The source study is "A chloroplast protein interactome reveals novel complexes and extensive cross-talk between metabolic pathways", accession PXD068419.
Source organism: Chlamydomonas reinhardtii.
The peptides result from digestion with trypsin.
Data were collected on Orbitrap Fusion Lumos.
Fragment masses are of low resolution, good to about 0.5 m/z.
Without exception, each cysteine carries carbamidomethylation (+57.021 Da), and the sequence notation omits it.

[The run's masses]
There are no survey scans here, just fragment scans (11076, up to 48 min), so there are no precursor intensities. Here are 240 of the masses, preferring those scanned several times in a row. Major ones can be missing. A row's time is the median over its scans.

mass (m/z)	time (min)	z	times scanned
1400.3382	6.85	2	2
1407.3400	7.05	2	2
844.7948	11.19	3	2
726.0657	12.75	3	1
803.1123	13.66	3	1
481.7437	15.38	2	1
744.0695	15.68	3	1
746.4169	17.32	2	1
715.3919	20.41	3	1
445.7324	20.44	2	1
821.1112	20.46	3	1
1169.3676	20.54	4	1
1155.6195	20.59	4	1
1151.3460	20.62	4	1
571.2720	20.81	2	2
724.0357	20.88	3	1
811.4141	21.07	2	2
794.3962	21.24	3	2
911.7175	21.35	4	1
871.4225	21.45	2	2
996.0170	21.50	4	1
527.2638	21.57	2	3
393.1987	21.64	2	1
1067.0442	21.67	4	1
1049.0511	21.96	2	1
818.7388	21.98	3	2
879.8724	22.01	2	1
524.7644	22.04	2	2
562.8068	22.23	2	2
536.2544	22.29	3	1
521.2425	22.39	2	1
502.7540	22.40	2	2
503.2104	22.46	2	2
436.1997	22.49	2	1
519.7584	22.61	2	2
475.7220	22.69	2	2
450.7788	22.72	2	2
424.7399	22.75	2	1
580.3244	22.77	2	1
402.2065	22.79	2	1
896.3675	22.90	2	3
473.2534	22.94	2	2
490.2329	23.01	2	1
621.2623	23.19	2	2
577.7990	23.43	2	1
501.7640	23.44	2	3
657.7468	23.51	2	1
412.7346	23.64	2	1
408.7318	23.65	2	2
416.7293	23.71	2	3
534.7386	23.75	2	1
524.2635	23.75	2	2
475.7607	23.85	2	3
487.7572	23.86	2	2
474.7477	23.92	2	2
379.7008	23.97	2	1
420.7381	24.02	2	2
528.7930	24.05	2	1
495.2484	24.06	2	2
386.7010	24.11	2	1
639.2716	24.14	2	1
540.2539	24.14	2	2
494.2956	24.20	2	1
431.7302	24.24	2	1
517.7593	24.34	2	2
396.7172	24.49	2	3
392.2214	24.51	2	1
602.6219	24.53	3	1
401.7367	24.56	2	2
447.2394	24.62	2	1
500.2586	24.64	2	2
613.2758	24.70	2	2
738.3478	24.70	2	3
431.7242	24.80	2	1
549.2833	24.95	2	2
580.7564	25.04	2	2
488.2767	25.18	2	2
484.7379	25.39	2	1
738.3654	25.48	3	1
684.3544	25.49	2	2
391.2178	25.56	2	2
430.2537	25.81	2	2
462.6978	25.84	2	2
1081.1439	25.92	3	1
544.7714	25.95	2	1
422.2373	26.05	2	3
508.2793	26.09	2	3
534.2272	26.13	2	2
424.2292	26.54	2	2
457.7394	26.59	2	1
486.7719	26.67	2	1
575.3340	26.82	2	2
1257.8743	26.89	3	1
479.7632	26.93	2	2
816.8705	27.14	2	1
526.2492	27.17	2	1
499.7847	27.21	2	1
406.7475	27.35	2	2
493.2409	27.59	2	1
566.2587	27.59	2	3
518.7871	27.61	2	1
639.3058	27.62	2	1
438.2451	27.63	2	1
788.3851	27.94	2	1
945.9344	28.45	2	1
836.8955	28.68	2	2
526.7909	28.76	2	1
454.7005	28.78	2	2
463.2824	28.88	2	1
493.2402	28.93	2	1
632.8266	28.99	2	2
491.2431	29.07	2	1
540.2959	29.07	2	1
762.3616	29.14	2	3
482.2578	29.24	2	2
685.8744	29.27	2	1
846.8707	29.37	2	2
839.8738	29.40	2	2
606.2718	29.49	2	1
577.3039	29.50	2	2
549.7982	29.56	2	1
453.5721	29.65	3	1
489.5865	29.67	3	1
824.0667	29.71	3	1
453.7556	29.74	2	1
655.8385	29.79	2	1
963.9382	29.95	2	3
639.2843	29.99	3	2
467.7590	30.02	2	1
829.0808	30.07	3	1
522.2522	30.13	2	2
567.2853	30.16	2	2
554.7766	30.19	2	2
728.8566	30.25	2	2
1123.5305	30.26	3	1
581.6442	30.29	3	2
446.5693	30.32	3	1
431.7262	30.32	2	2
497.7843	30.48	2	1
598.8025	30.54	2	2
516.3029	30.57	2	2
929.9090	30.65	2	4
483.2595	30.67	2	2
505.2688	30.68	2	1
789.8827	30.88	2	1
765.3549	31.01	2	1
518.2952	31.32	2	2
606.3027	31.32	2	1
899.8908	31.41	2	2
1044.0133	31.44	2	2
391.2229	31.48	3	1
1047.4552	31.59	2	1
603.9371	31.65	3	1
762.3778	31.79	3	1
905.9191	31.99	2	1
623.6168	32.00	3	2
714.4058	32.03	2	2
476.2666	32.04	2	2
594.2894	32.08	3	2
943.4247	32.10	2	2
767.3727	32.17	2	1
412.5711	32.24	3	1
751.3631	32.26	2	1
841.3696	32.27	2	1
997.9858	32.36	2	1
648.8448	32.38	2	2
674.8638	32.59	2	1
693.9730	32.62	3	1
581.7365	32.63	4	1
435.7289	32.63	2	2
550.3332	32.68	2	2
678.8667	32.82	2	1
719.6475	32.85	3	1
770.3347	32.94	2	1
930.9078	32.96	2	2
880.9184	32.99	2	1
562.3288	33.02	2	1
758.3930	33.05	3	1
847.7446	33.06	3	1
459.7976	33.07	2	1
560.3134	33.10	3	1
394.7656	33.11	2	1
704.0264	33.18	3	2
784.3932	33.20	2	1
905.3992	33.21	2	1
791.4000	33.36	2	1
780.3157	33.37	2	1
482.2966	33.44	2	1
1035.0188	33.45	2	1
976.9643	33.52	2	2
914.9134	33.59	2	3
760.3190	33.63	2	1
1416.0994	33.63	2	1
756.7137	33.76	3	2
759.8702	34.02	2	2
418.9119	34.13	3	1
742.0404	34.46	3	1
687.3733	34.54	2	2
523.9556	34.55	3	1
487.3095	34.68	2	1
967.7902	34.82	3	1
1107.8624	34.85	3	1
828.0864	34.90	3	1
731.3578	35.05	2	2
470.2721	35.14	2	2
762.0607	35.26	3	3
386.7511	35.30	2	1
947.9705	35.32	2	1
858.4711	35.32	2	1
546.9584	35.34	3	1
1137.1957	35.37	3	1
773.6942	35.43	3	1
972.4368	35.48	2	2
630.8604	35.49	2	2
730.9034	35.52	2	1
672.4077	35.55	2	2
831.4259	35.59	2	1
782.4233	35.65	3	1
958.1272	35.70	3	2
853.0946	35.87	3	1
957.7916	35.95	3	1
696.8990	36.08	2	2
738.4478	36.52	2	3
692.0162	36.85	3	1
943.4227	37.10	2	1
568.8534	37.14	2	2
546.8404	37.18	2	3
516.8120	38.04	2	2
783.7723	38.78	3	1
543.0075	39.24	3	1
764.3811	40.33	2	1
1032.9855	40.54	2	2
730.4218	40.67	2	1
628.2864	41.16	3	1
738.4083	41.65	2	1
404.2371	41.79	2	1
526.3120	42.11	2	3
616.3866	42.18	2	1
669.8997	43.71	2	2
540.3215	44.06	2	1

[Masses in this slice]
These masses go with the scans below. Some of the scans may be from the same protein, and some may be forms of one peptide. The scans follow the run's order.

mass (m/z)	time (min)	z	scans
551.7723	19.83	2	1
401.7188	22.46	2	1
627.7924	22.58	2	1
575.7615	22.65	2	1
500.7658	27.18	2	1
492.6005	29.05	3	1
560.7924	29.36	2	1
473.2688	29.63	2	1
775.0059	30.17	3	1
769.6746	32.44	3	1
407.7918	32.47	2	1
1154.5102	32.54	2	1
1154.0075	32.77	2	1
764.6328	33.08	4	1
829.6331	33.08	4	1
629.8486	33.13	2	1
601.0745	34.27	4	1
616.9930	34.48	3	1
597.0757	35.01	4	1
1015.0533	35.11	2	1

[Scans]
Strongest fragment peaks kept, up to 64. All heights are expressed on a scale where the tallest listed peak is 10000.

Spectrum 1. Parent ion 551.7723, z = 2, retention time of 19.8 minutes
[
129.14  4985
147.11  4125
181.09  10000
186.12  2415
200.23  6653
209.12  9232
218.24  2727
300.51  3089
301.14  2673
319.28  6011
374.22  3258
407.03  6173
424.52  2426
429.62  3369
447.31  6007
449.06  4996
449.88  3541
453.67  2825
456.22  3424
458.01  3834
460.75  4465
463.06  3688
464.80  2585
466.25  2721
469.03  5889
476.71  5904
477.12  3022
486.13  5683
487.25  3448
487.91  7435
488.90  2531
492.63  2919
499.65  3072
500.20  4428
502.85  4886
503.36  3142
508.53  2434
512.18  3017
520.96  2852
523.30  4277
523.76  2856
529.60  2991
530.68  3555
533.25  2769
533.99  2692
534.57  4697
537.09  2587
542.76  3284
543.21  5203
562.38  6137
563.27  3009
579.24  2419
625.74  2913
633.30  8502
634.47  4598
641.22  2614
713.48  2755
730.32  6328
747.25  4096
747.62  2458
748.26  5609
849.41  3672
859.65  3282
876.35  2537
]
Marked peaks: 147.11 y1 | 218.24 y2 | 319.28 y3 | 447.31 y4 | 562.38 y5 | 633.30 y6 | 747.25 y7 | 374.22 y7^2 | 876.35 y8 | 129.14 y1-H2O | 301.14 y3-H2O | 209.12 b2-H2O | 543.21 parent-H2O^2 | 563.27 y5 M+1 | 634.47 y6 M+1
Interpretation: EPENADKTAK (prob. 0.99)
Protein: Uncharacterized protein (CHLRE_13g568900v5, A8HS59)

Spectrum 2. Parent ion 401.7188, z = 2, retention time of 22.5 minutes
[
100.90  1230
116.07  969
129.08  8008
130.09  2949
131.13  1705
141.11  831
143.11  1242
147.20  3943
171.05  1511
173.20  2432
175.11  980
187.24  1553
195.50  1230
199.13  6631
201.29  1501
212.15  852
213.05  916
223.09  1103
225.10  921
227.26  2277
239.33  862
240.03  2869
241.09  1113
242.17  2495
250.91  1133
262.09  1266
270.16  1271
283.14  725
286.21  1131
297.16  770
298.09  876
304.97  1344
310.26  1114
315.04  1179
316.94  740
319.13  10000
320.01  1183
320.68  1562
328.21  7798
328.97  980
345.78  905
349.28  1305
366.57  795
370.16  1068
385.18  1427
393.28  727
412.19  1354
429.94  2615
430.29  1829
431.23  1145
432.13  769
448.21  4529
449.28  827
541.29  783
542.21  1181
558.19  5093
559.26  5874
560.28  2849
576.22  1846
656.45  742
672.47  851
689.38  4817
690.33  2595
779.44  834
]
Marked peaks: 147.20 y1 | 262.09 y2 | 319.13 y3 | 448.21 y4 | 576.22 y5 | 689.38 y6 | 227.26 b2 | 541.29 b5 | 656.45 b6 | 129.08 y1-H2O | 199.13 a2 | 449.28 y4 M+1 | 690.33 y6 M+1
Interpretation: ILQEGDK (prob. 0.99)
Protein: Ribosomal protein S1 homologue (S1, Q70DX8)

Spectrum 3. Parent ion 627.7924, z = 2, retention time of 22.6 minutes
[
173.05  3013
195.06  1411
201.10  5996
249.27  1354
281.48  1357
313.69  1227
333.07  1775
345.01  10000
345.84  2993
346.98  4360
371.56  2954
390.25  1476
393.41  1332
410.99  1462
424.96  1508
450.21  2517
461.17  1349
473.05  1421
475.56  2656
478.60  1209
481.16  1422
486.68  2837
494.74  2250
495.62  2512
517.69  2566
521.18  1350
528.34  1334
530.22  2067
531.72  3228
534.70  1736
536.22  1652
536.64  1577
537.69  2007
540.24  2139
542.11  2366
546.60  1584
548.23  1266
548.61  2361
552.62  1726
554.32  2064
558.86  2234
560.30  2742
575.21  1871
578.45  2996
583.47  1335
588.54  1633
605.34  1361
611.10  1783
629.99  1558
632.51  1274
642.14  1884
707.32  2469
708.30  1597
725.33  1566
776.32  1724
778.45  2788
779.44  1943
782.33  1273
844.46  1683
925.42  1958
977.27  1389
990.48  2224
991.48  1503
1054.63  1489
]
Marked peaks: 450.21 y3 | 578.45 y4 | 707.32 y5 | 778.45 y6 | 925.42 y7 | 1054.63 y8 | 201.10 b2 | 548.23 b5 | 560.30 y4-H2O | 530.22 b5-H2O | 173.05 a2
Interpretation: AEEM(ox)AEQFRK (prob. 0.99)
Protein: Ribosomal protein S1 homologue (S1, Q70DX8)

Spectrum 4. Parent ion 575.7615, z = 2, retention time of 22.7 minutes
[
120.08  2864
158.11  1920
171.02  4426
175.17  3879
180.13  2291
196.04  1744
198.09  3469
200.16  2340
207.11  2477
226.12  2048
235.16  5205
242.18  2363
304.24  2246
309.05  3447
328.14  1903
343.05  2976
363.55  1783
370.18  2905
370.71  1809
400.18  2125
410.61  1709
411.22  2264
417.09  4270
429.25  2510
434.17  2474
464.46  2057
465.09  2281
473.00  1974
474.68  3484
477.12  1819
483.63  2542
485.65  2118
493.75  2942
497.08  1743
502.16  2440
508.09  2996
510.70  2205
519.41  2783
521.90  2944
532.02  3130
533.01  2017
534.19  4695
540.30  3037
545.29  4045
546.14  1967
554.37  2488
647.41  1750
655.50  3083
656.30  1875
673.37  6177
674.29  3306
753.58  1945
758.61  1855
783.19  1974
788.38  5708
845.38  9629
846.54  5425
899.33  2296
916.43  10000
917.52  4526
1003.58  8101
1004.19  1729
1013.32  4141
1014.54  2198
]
Marked peaks: 175.17 y1 | 304.24 y2 | 545.29 y4 | 673.37 y5 | 788.38 y6 | 845.38 y7 | 916.43 y8 | 1003.58 y9 | 235.16 b2 | 158.11 y1-NH3 | 400.18 y3-NH3 | 120.08 a1 | 207.11 a2 | 546.14 y4 M+1 | 674.29 y5 M+1 | 846.54 y7 M+1 | 917.52 y8 M+1
Interpretation: M(ox)SAGDQQLER (prob. 0.99)
Protein: Uncharacterized protein (CHLRE_02g084000v5, A8I8A6)

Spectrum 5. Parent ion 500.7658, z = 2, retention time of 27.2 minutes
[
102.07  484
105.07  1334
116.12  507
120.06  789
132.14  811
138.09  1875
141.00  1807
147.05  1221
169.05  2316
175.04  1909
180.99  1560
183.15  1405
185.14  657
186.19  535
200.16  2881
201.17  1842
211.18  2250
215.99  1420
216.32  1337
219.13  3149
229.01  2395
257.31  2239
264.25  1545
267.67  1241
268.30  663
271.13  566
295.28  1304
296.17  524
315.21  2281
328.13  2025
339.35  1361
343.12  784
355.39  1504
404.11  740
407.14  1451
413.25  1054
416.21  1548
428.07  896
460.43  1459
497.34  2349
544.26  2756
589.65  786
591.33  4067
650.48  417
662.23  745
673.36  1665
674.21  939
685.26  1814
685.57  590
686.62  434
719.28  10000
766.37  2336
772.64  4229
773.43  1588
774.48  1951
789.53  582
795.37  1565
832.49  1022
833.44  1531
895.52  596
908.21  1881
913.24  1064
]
Marked peaks: 175.04 y1 | 460.43 y4 | 591.33 y5 | 662.23 y6 | 719.28 y7 | 832.49 y8 | 169.05 b2 | 339.35 b4 | 264.25 b3-H2O | 141.00 a2
Interpretation: APLGAMPTSR (prob. 0.99)
Protein: Translation initiation factor IF-3 (CHLRE_01g001550v5, A0A2K3E4Q0)

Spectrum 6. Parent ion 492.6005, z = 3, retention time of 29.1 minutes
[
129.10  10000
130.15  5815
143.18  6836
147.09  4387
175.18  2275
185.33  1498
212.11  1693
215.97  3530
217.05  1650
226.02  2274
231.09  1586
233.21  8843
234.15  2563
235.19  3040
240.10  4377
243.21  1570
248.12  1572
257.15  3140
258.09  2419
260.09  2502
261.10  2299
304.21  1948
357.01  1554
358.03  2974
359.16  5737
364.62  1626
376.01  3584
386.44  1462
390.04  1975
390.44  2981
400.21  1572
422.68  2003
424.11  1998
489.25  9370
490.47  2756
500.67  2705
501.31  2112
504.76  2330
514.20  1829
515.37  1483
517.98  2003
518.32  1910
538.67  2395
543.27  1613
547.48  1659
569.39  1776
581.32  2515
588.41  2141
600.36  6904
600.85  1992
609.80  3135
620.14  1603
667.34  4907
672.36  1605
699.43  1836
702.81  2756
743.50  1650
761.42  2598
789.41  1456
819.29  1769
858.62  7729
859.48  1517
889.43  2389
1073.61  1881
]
Marked peaks: 147.09 y1 | 248.12 y2 | 376.01 y3 | 489.25 y4 | 588.41 y5 | 359.16 y6^2 | 390.04 b3 | 518.32 b4 | 129.10 y1-H2O | 231.09 y2-NH3 | 243.21 b2-H2O | 233.21 a2
Interpretation: FLEQQNQVLQTK (prob. 0.90)
Protein: Keratin, type II cytoskeletal 1 (KRT1, P04264, Homo sapiens) (or a close relative), a common contaminant

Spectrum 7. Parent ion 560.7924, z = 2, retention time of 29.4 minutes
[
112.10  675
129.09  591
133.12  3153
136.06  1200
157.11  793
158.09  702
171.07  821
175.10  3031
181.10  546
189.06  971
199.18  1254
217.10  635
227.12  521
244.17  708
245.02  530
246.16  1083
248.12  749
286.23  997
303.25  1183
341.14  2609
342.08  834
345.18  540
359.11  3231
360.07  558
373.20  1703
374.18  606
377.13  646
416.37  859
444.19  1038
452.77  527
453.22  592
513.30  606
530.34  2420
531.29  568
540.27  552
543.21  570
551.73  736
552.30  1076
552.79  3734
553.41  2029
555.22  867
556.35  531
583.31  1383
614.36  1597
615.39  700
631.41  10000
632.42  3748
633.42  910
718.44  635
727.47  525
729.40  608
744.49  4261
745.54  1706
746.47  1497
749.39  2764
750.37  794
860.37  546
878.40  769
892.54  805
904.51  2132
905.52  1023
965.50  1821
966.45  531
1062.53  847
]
Marked peaks: 175.10 y1 | 303.25 y2 | 416.37 y3 | 530.34 y4 | 631.41 y5 | 744.49 y6 | 373.20 y6^2 | 904.51 y7 | 452.77 y7^2 | 217.10 b2 | 377.13 b3 | 157.11 y1-H2O | 286.23 y2-NH3 | 513.30 y4-NH3 | 614.36 y5-NH3 | 727.47 y6-NH3 | 199.18 b2-H2O | 359.11 b3-H2O | 189.06 a2 | 531.29 y4 M+1 | 615.39 y5-NH3 M+1 | 632.42 y5 M+1 | 745.54 y6 M+1 | 905.52 y7 M+1
Interpretation: ESCITNLKR (prob. 0.99)
Protein: Small ribosomal subunit protein uS8c (rps8, P59775)

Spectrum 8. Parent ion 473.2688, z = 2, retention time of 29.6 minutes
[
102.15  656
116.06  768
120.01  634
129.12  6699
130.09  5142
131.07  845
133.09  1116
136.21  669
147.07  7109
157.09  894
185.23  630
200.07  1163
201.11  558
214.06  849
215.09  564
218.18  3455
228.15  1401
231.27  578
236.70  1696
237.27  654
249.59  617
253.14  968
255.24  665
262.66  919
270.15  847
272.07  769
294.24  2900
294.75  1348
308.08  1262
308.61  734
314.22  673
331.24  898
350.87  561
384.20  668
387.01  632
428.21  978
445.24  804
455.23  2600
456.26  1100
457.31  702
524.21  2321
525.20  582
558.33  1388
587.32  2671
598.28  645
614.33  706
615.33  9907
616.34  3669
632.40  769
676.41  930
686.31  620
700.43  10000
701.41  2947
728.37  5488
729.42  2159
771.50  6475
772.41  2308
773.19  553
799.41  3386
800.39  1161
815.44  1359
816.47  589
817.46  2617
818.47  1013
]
Marked peaks: 147.07 y1 | 218.18 y2 | 331.24 y3 | 676.41 y6 | 270.15 b2 | 384.20 b3 | 455.23 b4 | 228.15 b4^2 | 615.33 b5 | 728.37 b6 | 799.41 b7 | 129.12 y1-H2O | 200.07 y2-H2O | 314.22 y3-NH3 | 815.44 y7-NH3 | 253.14 b2-NH3 | 598.28 b5-NH3 | 587.32 a5 | 456.26 b4 M+1 | 616.34 b5 M+1 | 729.42 b6 M+1 | 800.39 b7 M+1 | 816.47 y7-NH3 M+1
Interpretation: IRNACLAK (prob. 0.99)
Protein: Small ribosomal subunit protein uS8c (rps8, P59775)

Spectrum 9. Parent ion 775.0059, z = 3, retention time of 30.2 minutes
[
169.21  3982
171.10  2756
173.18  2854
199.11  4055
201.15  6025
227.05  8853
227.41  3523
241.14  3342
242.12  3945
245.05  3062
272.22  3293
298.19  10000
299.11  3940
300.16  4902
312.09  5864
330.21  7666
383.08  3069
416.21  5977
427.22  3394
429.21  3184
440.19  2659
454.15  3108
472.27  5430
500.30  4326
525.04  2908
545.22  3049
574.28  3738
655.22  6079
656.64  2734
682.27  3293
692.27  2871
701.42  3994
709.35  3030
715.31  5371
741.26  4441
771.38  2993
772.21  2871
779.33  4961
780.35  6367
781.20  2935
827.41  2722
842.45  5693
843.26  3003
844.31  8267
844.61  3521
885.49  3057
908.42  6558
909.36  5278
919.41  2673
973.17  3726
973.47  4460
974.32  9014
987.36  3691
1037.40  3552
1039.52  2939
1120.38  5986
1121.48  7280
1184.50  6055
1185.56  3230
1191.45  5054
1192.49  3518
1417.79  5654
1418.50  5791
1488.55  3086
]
Marked peaks: 272.22 y2 | 416.21 y4 | 545.22 y5 | 692.27 y6 | 779.33 y7 | 908.42 y8 | 1037.40 y9 | 1184.50 y10 | 741.26 y13^2 | 472.27 b5 | 771.38 b8 | 842.45 b9 | 843.26 b9 M+1 | 1185.56 y10 M+1
Interpretation: AAEEAVEAAPEAFEESM(ox)ESGPR (prob. 0.99)
Protein: Uncharacterized protein (CHLRE_02g084000v5, A8I8A6)

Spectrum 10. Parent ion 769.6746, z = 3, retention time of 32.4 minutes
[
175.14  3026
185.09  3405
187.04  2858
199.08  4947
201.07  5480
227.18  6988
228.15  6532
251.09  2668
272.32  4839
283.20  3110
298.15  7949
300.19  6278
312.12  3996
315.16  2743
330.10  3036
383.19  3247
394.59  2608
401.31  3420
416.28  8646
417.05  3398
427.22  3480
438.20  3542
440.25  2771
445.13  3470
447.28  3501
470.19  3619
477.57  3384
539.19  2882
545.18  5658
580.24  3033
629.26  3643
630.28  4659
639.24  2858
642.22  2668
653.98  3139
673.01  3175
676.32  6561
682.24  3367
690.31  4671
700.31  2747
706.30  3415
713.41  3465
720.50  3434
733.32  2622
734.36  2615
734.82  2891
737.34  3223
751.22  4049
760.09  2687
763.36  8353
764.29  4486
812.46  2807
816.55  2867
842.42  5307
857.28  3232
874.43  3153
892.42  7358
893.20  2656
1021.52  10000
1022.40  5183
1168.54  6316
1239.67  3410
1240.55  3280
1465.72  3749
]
Against scan 9, the neutral mass is about 15.99 Da lighter. Recurring here: that scan's b9, y2, y4 and y5. Shifted by that mass: scan 9's y6 to 676.32, y7 to 763.36, y8 to 892.42, y9 to 1021.52, y10 to 1168.54.
Marked peaks: 175.14 y1 | 272.32 y2 | 416.28 y4 | 545.18 y5 | 676.32 y6 | 763.36 y7 | 892.42 y8 | 1021.52 y9 | 1168.54 y10 | 1239.67 y11 | 1465.72 y13 | 733.32 y13^2 | 401.31 b4 | 700.31 b7 | 842.42 b9 | 816.55 b16^2 | 760.09 y14-H2O^2 | 383.19 b4-H2O | 764.29 y7 M+1 | 1022.40 y9 M+1 | 1240.55 y11 M+1
Interpretation: AAEEAVEAAPEAFEESMESGPR (prob. 0.99)
Protein: Uncharacterized protein (CHLRE_02g084000v5, A8I8A6)

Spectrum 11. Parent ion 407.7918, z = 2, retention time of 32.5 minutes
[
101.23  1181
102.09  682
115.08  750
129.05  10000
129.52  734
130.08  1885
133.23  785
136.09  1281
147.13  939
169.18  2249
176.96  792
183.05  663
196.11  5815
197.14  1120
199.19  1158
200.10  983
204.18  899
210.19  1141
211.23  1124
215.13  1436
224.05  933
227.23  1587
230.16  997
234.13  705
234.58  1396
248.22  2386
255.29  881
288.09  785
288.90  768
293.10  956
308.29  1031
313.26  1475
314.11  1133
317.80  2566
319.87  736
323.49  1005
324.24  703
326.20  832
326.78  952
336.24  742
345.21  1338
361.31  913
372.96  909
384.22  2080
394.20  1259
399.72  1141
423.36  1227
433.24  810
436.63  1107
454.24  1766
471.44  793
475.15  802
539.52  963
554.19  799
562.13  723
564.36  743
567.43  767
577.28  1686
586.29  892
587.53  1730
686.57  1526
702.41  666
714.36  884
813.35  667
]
Marked peaks: 147.13 y1 | 248.22 y2 | 361.31 y3 | 587.53 y5 | 686.57 y6 | 454.24 b4 | 567.43 b5 | 129.05 y1-H2O | 230.16 y2-H2O | 210.19 b2-H2O | 101.23 a1 | 313.26 a3
Interpretation: KVLLITK (prob. 0.95)
Protein: Large ribosomal subunit protein uL4c (CHLRE_11g479500v5, Q84U22)

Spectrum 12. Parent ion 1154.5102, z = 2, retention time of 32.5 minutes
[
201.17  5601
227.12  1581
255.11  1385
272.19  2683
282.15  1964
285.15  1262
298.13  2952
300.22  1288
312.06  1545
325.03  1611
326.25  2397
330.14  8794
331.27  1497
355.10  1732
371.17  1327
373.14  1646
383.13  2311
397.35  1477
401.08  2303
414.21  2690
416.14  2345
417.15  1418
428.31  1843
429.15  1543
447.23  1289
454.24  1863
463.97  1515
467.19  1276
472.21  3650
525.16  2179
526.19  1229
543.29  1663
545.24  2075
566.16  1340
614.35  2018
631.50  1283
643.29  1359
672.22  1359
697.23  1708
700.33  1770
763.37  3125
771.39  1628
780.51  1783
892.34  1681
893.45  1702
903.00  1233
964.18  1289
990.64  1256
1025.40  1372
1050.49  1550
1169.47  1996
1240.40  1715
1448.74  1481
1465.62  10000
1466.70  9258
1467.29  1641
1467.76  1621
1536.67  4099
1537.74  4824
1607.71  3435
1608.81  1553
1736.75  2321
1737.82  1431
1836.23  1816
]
Marked peaks: 416.14 y4 | 545.24 y5 | 763.37 y7 | 892.34 y8 | 1465.62 y13 | 1536.67 y14 | 1607.71 y15 | 1736.75 y16 | 401.08 b4 | 472.21 b5 | 700.33 b7 | 771.39 b8 | 383.13 b4-H2O | 454.24 b5-H2O | 1050.49 b11-H2O | 373.14 a4 | 543.29 a6 | 255.11 y2-NH3 or b3-NH3 | 272.19 y2 or b3 | 1466.70 y13 M+1 | 1537.74 y14 M+1 | 1608.81 y15 M+1 | 1737.82 y16 M+1
Interpretation: AAEEAVEAAPEAFEESMESGPR via the M+1 peak (prob. 0.99)
Protein: Uncharacterized protein (CHLRE_02g084000v5, A8I8A6)

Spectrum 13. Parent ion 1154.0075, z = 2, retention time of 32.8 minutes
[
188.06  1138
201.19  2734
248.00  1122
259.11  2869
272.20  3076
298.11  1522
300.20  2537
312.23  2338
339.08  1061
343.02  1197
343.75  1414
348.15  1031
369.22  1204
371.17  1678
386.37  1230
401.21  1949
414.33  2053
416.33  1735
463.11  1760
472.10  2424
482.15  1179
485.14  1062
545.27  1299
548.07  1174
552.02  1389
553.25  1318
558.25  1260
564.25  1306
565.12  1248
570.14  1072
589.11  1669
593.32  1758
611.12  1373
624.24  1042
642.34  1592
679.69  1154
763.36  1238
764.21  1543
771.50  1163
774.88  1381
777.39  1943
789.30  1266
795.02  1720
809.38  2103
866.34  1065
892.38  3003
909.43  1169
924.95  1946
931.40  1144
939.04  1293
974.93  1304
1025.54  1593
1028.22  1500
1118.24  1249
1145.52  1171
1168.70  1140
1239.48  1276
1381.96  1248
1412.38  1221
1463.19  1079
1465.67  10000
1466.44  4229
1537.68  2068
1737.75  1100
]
Same neutral mass as scan 10, in a different charge state and at about the same time. Shared peaks include that scan's b4, y4, y5, y7, y8, y11 and y13.
Marked peaks: 416.33 y4 | 545.27 y5 | 763.36 y7 | 892.38 y8 | 1239.48 y11 | 1465.67 y13 | 401.21 b4 | 472.10 b5 | 771.50 b8 | 312.23 y3-NH3 | 272.20 y2 or b3
Interpretation: AAEEAVEAAPEAFEESMESGPR (prob. 0.98)
Protein: Uncharacterized protein (CHLRE_02g084000v5, A8I8A6)

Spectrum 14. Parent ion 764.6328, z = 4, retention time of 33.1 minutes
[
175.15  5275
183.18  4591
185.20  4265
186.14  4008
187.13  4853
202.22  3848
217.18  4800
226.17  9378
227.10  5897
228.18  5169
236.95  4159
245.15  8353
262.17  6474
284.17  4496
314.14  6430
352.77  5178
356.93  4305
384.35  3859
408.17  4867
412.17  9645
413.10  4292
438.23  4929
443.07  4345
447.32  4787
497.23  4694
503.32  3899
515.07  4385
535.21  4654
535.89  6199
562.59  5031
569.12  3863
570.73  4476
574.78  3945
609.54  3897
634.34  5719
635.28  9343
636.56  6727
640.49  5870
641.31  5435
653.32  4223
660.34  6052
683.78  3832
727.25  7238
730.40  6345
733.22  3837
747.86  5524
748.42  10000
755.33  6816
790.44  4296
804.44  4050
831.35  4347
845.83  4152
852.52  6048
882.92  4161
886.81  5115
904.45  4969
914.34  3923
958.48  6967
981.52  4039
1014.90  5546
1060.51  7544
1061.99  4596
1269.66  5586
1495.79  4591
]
Marked peaks: 653.32 y5 | 384.35 b3 | 356.93 b6^2 | 1269.66 b12 | 747.86 b14^2 | 904.45 b17^2 | 1060.51 b21^2 | 635.28 y5-H2O or b12^2 | 683.78 b13^2 or b20^3
Interpretation: KRVEQAAQSAAEPQPDTLGAAPEGQPFVY (prob. 0.99)
Protein: Ribosomal protein S1 homologue (S1, Q70DX8)

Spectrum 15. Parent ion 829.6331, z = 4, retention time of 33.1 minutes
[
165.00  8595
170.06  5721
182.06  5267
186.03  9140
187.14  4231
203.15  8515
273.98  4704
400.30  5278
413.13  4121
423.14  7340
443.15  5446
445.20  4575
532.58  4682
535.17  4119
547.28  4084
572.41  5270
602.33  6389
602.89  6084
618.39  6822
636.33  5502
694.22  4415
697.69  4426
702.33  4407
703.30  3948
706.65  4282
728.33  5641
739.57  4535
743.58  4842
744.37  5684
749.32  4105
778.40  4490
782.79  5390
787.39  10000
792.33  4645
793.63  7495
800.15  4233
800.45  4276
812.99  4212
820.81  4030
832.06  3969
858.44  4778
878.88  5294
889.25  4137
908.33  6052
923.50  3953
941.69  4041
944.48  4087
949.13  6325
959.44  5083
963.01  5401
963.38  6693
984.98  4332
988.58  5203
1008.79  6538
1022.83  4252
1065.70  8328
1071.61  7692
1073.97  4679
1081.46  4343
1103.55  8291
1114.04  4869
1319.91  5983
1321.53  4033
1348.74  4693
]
Marked peaks: none made
Interpretation: unidentified

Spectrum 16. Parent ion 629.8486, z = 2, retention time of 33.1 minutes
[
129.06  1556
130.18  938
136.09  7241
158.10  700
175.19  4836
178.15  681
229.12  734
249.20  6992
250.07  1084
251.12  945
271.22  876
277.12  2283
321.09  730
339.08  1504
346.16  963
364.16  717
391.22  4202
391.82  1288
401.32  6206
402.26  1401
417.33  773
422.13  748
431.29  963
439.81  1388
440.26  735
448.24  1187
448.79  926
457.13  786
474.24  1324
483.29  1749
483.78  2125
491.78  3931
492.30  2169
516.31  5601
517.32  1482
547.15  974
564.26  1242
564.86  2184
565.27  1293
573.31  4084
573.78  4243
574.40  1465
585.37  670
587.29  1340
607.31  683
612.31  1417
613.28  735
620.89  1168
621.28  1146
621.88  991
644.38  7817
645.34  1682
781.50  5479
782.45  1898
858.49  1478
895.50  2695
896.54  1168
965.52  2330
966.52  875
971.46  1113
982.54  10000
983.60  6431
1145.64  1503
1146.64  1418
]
Marked peaks: 175.19 y1 | 401.32 y3 | 516.31 y4 | 644.38 y5 | 781.50 y6 | 391.22 y6^2 | 895.50 y7 | 448.24 y7^2 | 982.54 y8 | 491.78 y8^2 | 1145.64 y9 | 573.78 y9^2 | 277.12 b2 | 364.16 b3 | 858.49 b7 | 971.46 b8 | 158.10 y1-NH3 | 271.22 y2-NH3 | 965.52 y8-NH3 | 346.16 b3-H2O | 249.20 a2 | 587.29 a5 | 620.89 parent-H2O^2 | 136.09 Y immonium | 402.26 y3 M+1 | 517.32 y4 M+1 | 645.34 y5 M+1 | 782.45 y6 M+1 | 896.54 y7 M+1 | 966.52 y8-NH3 M+1 | 983.60 y8 M+1
Interpretation: IYSNHKDILR (prob. 0.99)
Protein: Small ribosomal subunit protein uS8c (rps8, P59775)

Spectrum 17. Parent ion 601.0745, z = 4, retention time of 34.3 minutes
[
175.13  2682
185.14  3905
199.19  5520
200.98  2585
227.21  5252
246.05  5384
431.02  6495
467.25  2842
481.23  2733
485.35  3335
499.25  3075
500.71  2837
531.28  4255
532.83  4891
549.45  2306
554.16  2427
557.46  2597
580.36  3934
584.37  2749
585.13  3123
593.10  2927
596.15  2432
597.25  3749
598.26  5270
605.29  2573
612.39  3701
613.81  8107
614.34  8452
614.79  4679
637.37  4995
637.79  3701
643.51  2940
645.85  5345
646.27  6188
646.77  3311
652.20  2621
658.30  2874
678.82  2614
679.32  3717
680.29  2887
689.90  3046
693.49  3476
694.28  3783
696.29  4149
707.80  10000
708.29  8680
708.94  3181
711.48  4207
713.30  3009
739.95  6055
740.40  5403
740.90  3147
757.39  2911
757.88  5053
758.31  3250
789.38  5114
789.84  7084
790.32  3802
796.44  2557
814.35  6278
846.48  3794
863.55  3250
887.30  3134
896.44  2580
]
Marked peaks: 175.13 y1 | 246.05 y2 | 531.28 y4 | 646.27 y5 | 645.85 y11^2 | 696.29 y12^2 | 739.95 y13^2 | 789.84 y14^2 | 227.21 b2 | 499.25 b6 | 612.39 b7 | 711.48 b8 | 605.29 b13^2 | 481.23 b6-H2O | 199.19 a2 | 584.37 a7 | 796.44 a9
Interpretation: ILGGTGIVIVSTPEGLM(ox)TDREAR (prob. 0.99)
Protein: Small ribosomal subunit protein uS8c (rps8, P59775)

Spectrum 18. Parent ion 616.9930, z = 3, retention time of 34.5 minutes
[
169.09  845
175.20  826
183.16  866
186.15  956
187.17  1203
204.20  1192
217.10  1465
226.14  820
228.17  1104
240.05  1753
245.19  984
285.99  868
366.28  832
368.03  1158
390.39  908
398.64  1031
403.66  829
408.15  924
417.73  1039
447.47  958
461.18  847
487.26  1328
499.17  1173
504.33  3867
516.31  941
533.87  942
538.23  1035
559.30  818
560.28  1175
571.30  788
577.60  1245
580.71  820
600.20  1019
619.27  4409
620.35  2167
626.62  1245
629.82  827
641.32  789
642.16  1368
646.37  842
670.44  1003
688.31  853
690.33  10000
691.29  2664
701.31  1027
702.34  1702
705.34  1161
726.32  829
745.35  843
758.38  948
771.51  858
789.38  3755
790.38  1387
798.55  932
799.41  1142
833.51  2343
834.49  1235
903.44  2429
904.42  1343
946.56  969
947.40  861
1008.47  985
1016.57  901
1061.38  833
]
Marked peaks: 175.20 y1 | 504.33 y5 | 619.27 y6 | 690.33 y7 | 789.38 y8 | 903.44 y9 | 1016.57 y10 | 245.19 b2 | 187.17 b3^2 | 670.44 b6 | 833.51 b7 | 946.56 b8 | 228.17 y2-H2O | 487.26 y5-NH3 | 571.30 b10-H2O^2 | 217.10 a2 | 620.35 y6 M+1 | 691.29 y7 M+1 | 790.38 y8 M+1 | 834.49 b7 M+1 | 904.42 y9 M+1
Interpretation: MIKPLSYLNVADNSGAR (prob. 0.99)
Protein: Large ribosomal subunit protein uL14c (rpl14, P11094)

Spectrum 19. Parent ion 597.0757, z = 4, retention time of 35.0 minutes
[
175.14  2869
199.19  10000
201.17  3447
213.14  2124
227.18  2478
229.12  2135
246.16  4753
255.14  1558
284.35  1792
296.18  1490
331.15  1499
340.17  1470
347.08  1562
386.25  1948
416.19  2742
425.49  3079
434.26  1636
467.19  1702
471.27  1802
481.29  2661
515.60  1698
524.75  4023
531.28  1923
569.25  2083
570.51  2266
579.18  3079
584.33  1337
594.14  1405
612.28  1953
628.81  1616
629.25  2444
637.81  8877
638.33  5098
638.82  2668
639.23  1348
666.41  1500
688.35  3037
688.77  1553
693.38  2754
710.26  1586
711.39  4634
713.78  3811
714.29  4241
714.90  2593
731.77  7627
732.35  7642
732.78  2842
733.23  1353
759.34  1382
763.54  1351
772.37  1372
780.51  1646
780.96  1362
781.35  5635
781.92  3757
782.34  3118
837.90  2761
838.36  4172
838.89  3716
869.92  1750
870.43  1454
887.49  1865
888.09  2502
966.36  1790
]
Against scan 17, this peptide measures about 16.00 Da lighter. The peaks in common include that scan's b2, b7, b8, y1, y2 and y4. Moved by the same mass, divided by the ion's charge: scan 17's y11^2 to 637.81, y12^2 to 688.35, y13^2 to 731.77, y14^2 to 781.35.
Marked peaks: 175.14 y1 | 246.16 y2 | 531.28 y4 | 524.75 y9^2 | 637.81 y11^2 | 688.35 y12^2 | 731.77 y13^2 | 781.35 y14^2 | 838.36 y15^2 | 887.49 y16^2 | 227.18 b2 | 284.35 b3 | 612.28 b7 | 711.39 b8 | 870.43 b18^2 | 229.12 y2-NH3 | 481.29 b6-H2O | 693.38 b8-H2O | 199.19 a2
Interpretation: ILGGTGIVIVSTPEGLMTDREAR (prob. 0.99)
Protein: Small ribosomal subunit protein uS8c (rps8, P59775)

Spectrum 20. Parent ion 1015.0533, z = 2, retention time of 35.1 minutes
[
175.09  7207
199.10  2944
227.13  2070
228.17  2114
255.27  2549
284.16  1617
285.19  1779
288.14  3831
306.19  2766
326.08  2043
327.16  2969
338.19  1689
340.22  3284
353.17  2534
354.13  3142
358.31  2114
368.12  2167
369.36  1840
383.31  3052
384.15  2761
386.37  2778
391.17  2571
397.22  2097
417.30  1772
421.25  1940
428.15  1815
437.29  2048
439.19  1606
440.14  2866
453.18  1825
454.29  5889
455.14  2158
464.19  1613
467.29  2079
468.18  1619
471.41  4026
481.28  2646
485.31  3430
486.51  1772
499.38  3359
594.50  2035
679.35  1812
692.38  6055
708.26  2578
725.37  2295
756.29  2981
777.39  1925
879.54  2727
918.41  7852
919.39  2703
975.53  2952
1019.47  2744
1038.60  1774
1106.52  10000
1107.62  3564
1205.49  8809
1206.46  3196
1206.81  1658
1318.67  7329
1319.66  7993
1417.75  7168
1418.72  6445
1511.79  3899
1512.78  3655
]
Compared with scan 19, this peptide measures about 356.18 Da lighter. The peaks in common include that scan's b2, b3 and y1.
Marked peaks: 175.09 y1 | 391.17 y3 | 692.38 y6 | 918.41 y8 | 1019.47 y9 | 1106.52 y10 | 1205.49 y11 | 1318.67 y12 | 1417.75 y13 | 227.13 b2 | 284.16 b3 | 499.38 b6 | 481.28 b6-H2O | 199.10 a2 | 594.50 y11-H2O^2 or b7-H2O | 919.39 y8 M+1 | 1107.62 y10 M+1 | 1206.46 y11 M+1 | 1418.72 y13 M+1
Interpretation: ILGGTGIVIVSTPEGLMTDR (prob. 0.99)
Protein: Small ribosomal subunit protein uS8c (rps8, P59775)

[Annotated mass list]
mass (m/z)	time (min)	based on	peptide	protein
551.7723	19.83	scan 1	EPENADKTAK	Uncharacterized protein (A8HS59)
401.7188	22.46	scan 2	ILQEGDK	Ribosomal protein S1 homologue (Q70DX8)
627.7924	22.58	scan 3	AEEM(ox)AEQFRK	Ribosomal protein S1 homologue (Q70DX8)
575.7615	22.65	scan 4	M(ox)SAGDQQLER	Uncharacterized protein (A8I8A6)
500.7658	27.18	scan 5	APLGAMPTSR	Translation initiation factor IF-3 (A0A2K3E4Q0)
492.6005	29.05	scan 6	FLEQQNQVLQTK	KRT1 of Homo sapiens (or a close relative), a contaminant
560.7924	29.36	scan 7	ESCITNLKR	rps8
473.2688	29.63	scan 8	IRNACLAK	rps8
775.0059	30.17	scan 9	AAEEAVEAAPEAFEESM(ox)ESGPR	Uncharacterized protein (A8I8A6)
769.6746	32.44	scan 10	AAEEAVEAAPEAFEESMESGPR	Uncharacterized protein (A8I8A6)
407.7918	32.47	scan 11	KVLLITK	Large ribosomal subunit protein uL4c (Q84U22)
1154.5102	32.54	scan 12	AAEEAVEAAPEAFEESMESGPR via the M+1 peak	Uncharacterized protein (A8I8A6)
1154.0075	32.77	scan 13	AAEEAVEAAPEAFEESMESGPR	Uncharacterized protein (A8I8A6)
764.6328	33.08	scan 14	KRVEQAAQSAAEPQPDTLGAAPEGQPFVY	Ribosomal protein S1 homologue (Q70DX8)
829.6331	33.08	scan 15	unknown	-
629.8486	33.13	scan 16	IYSNHKDILR	rps8
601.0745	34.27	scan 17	ILGGTGIVIVSTPEGLM(ox)TDREAR	rps8
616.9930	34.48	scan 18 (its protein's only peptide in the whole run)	MIKPLSYLNVADNSGAR	rpl14 (rests on one peptide)
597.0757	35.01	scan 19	ILGGTGIVIVSTPEGLMTDREAR	rps8
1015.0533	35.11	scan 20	ILGGTGIVIVSTPEGLMTDR	rps8

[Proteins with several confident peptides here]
- Scans 2, 3 and 14: 3 peptides of Ribosomal protein S1 homologue (S1, Q70DX8). These scans cover residues 353-359 and 399-436 of its 436 residues.
- Scans 4, 9, 10, 12 and 13: 2 peptides of Uncharacterized protein (CHLRE_02g084000v5, A8I8A6). These scans cover residues 32-53 and 100-109 of its 120 residues.
- Scans 7, 8, 16, 17, 19 and 20: 5 peptides of Small ribosomal subunit protein uS8c (rps8, P59775). These scans cover residues 18-25, 80-88 and 96-128 of its 141 residues.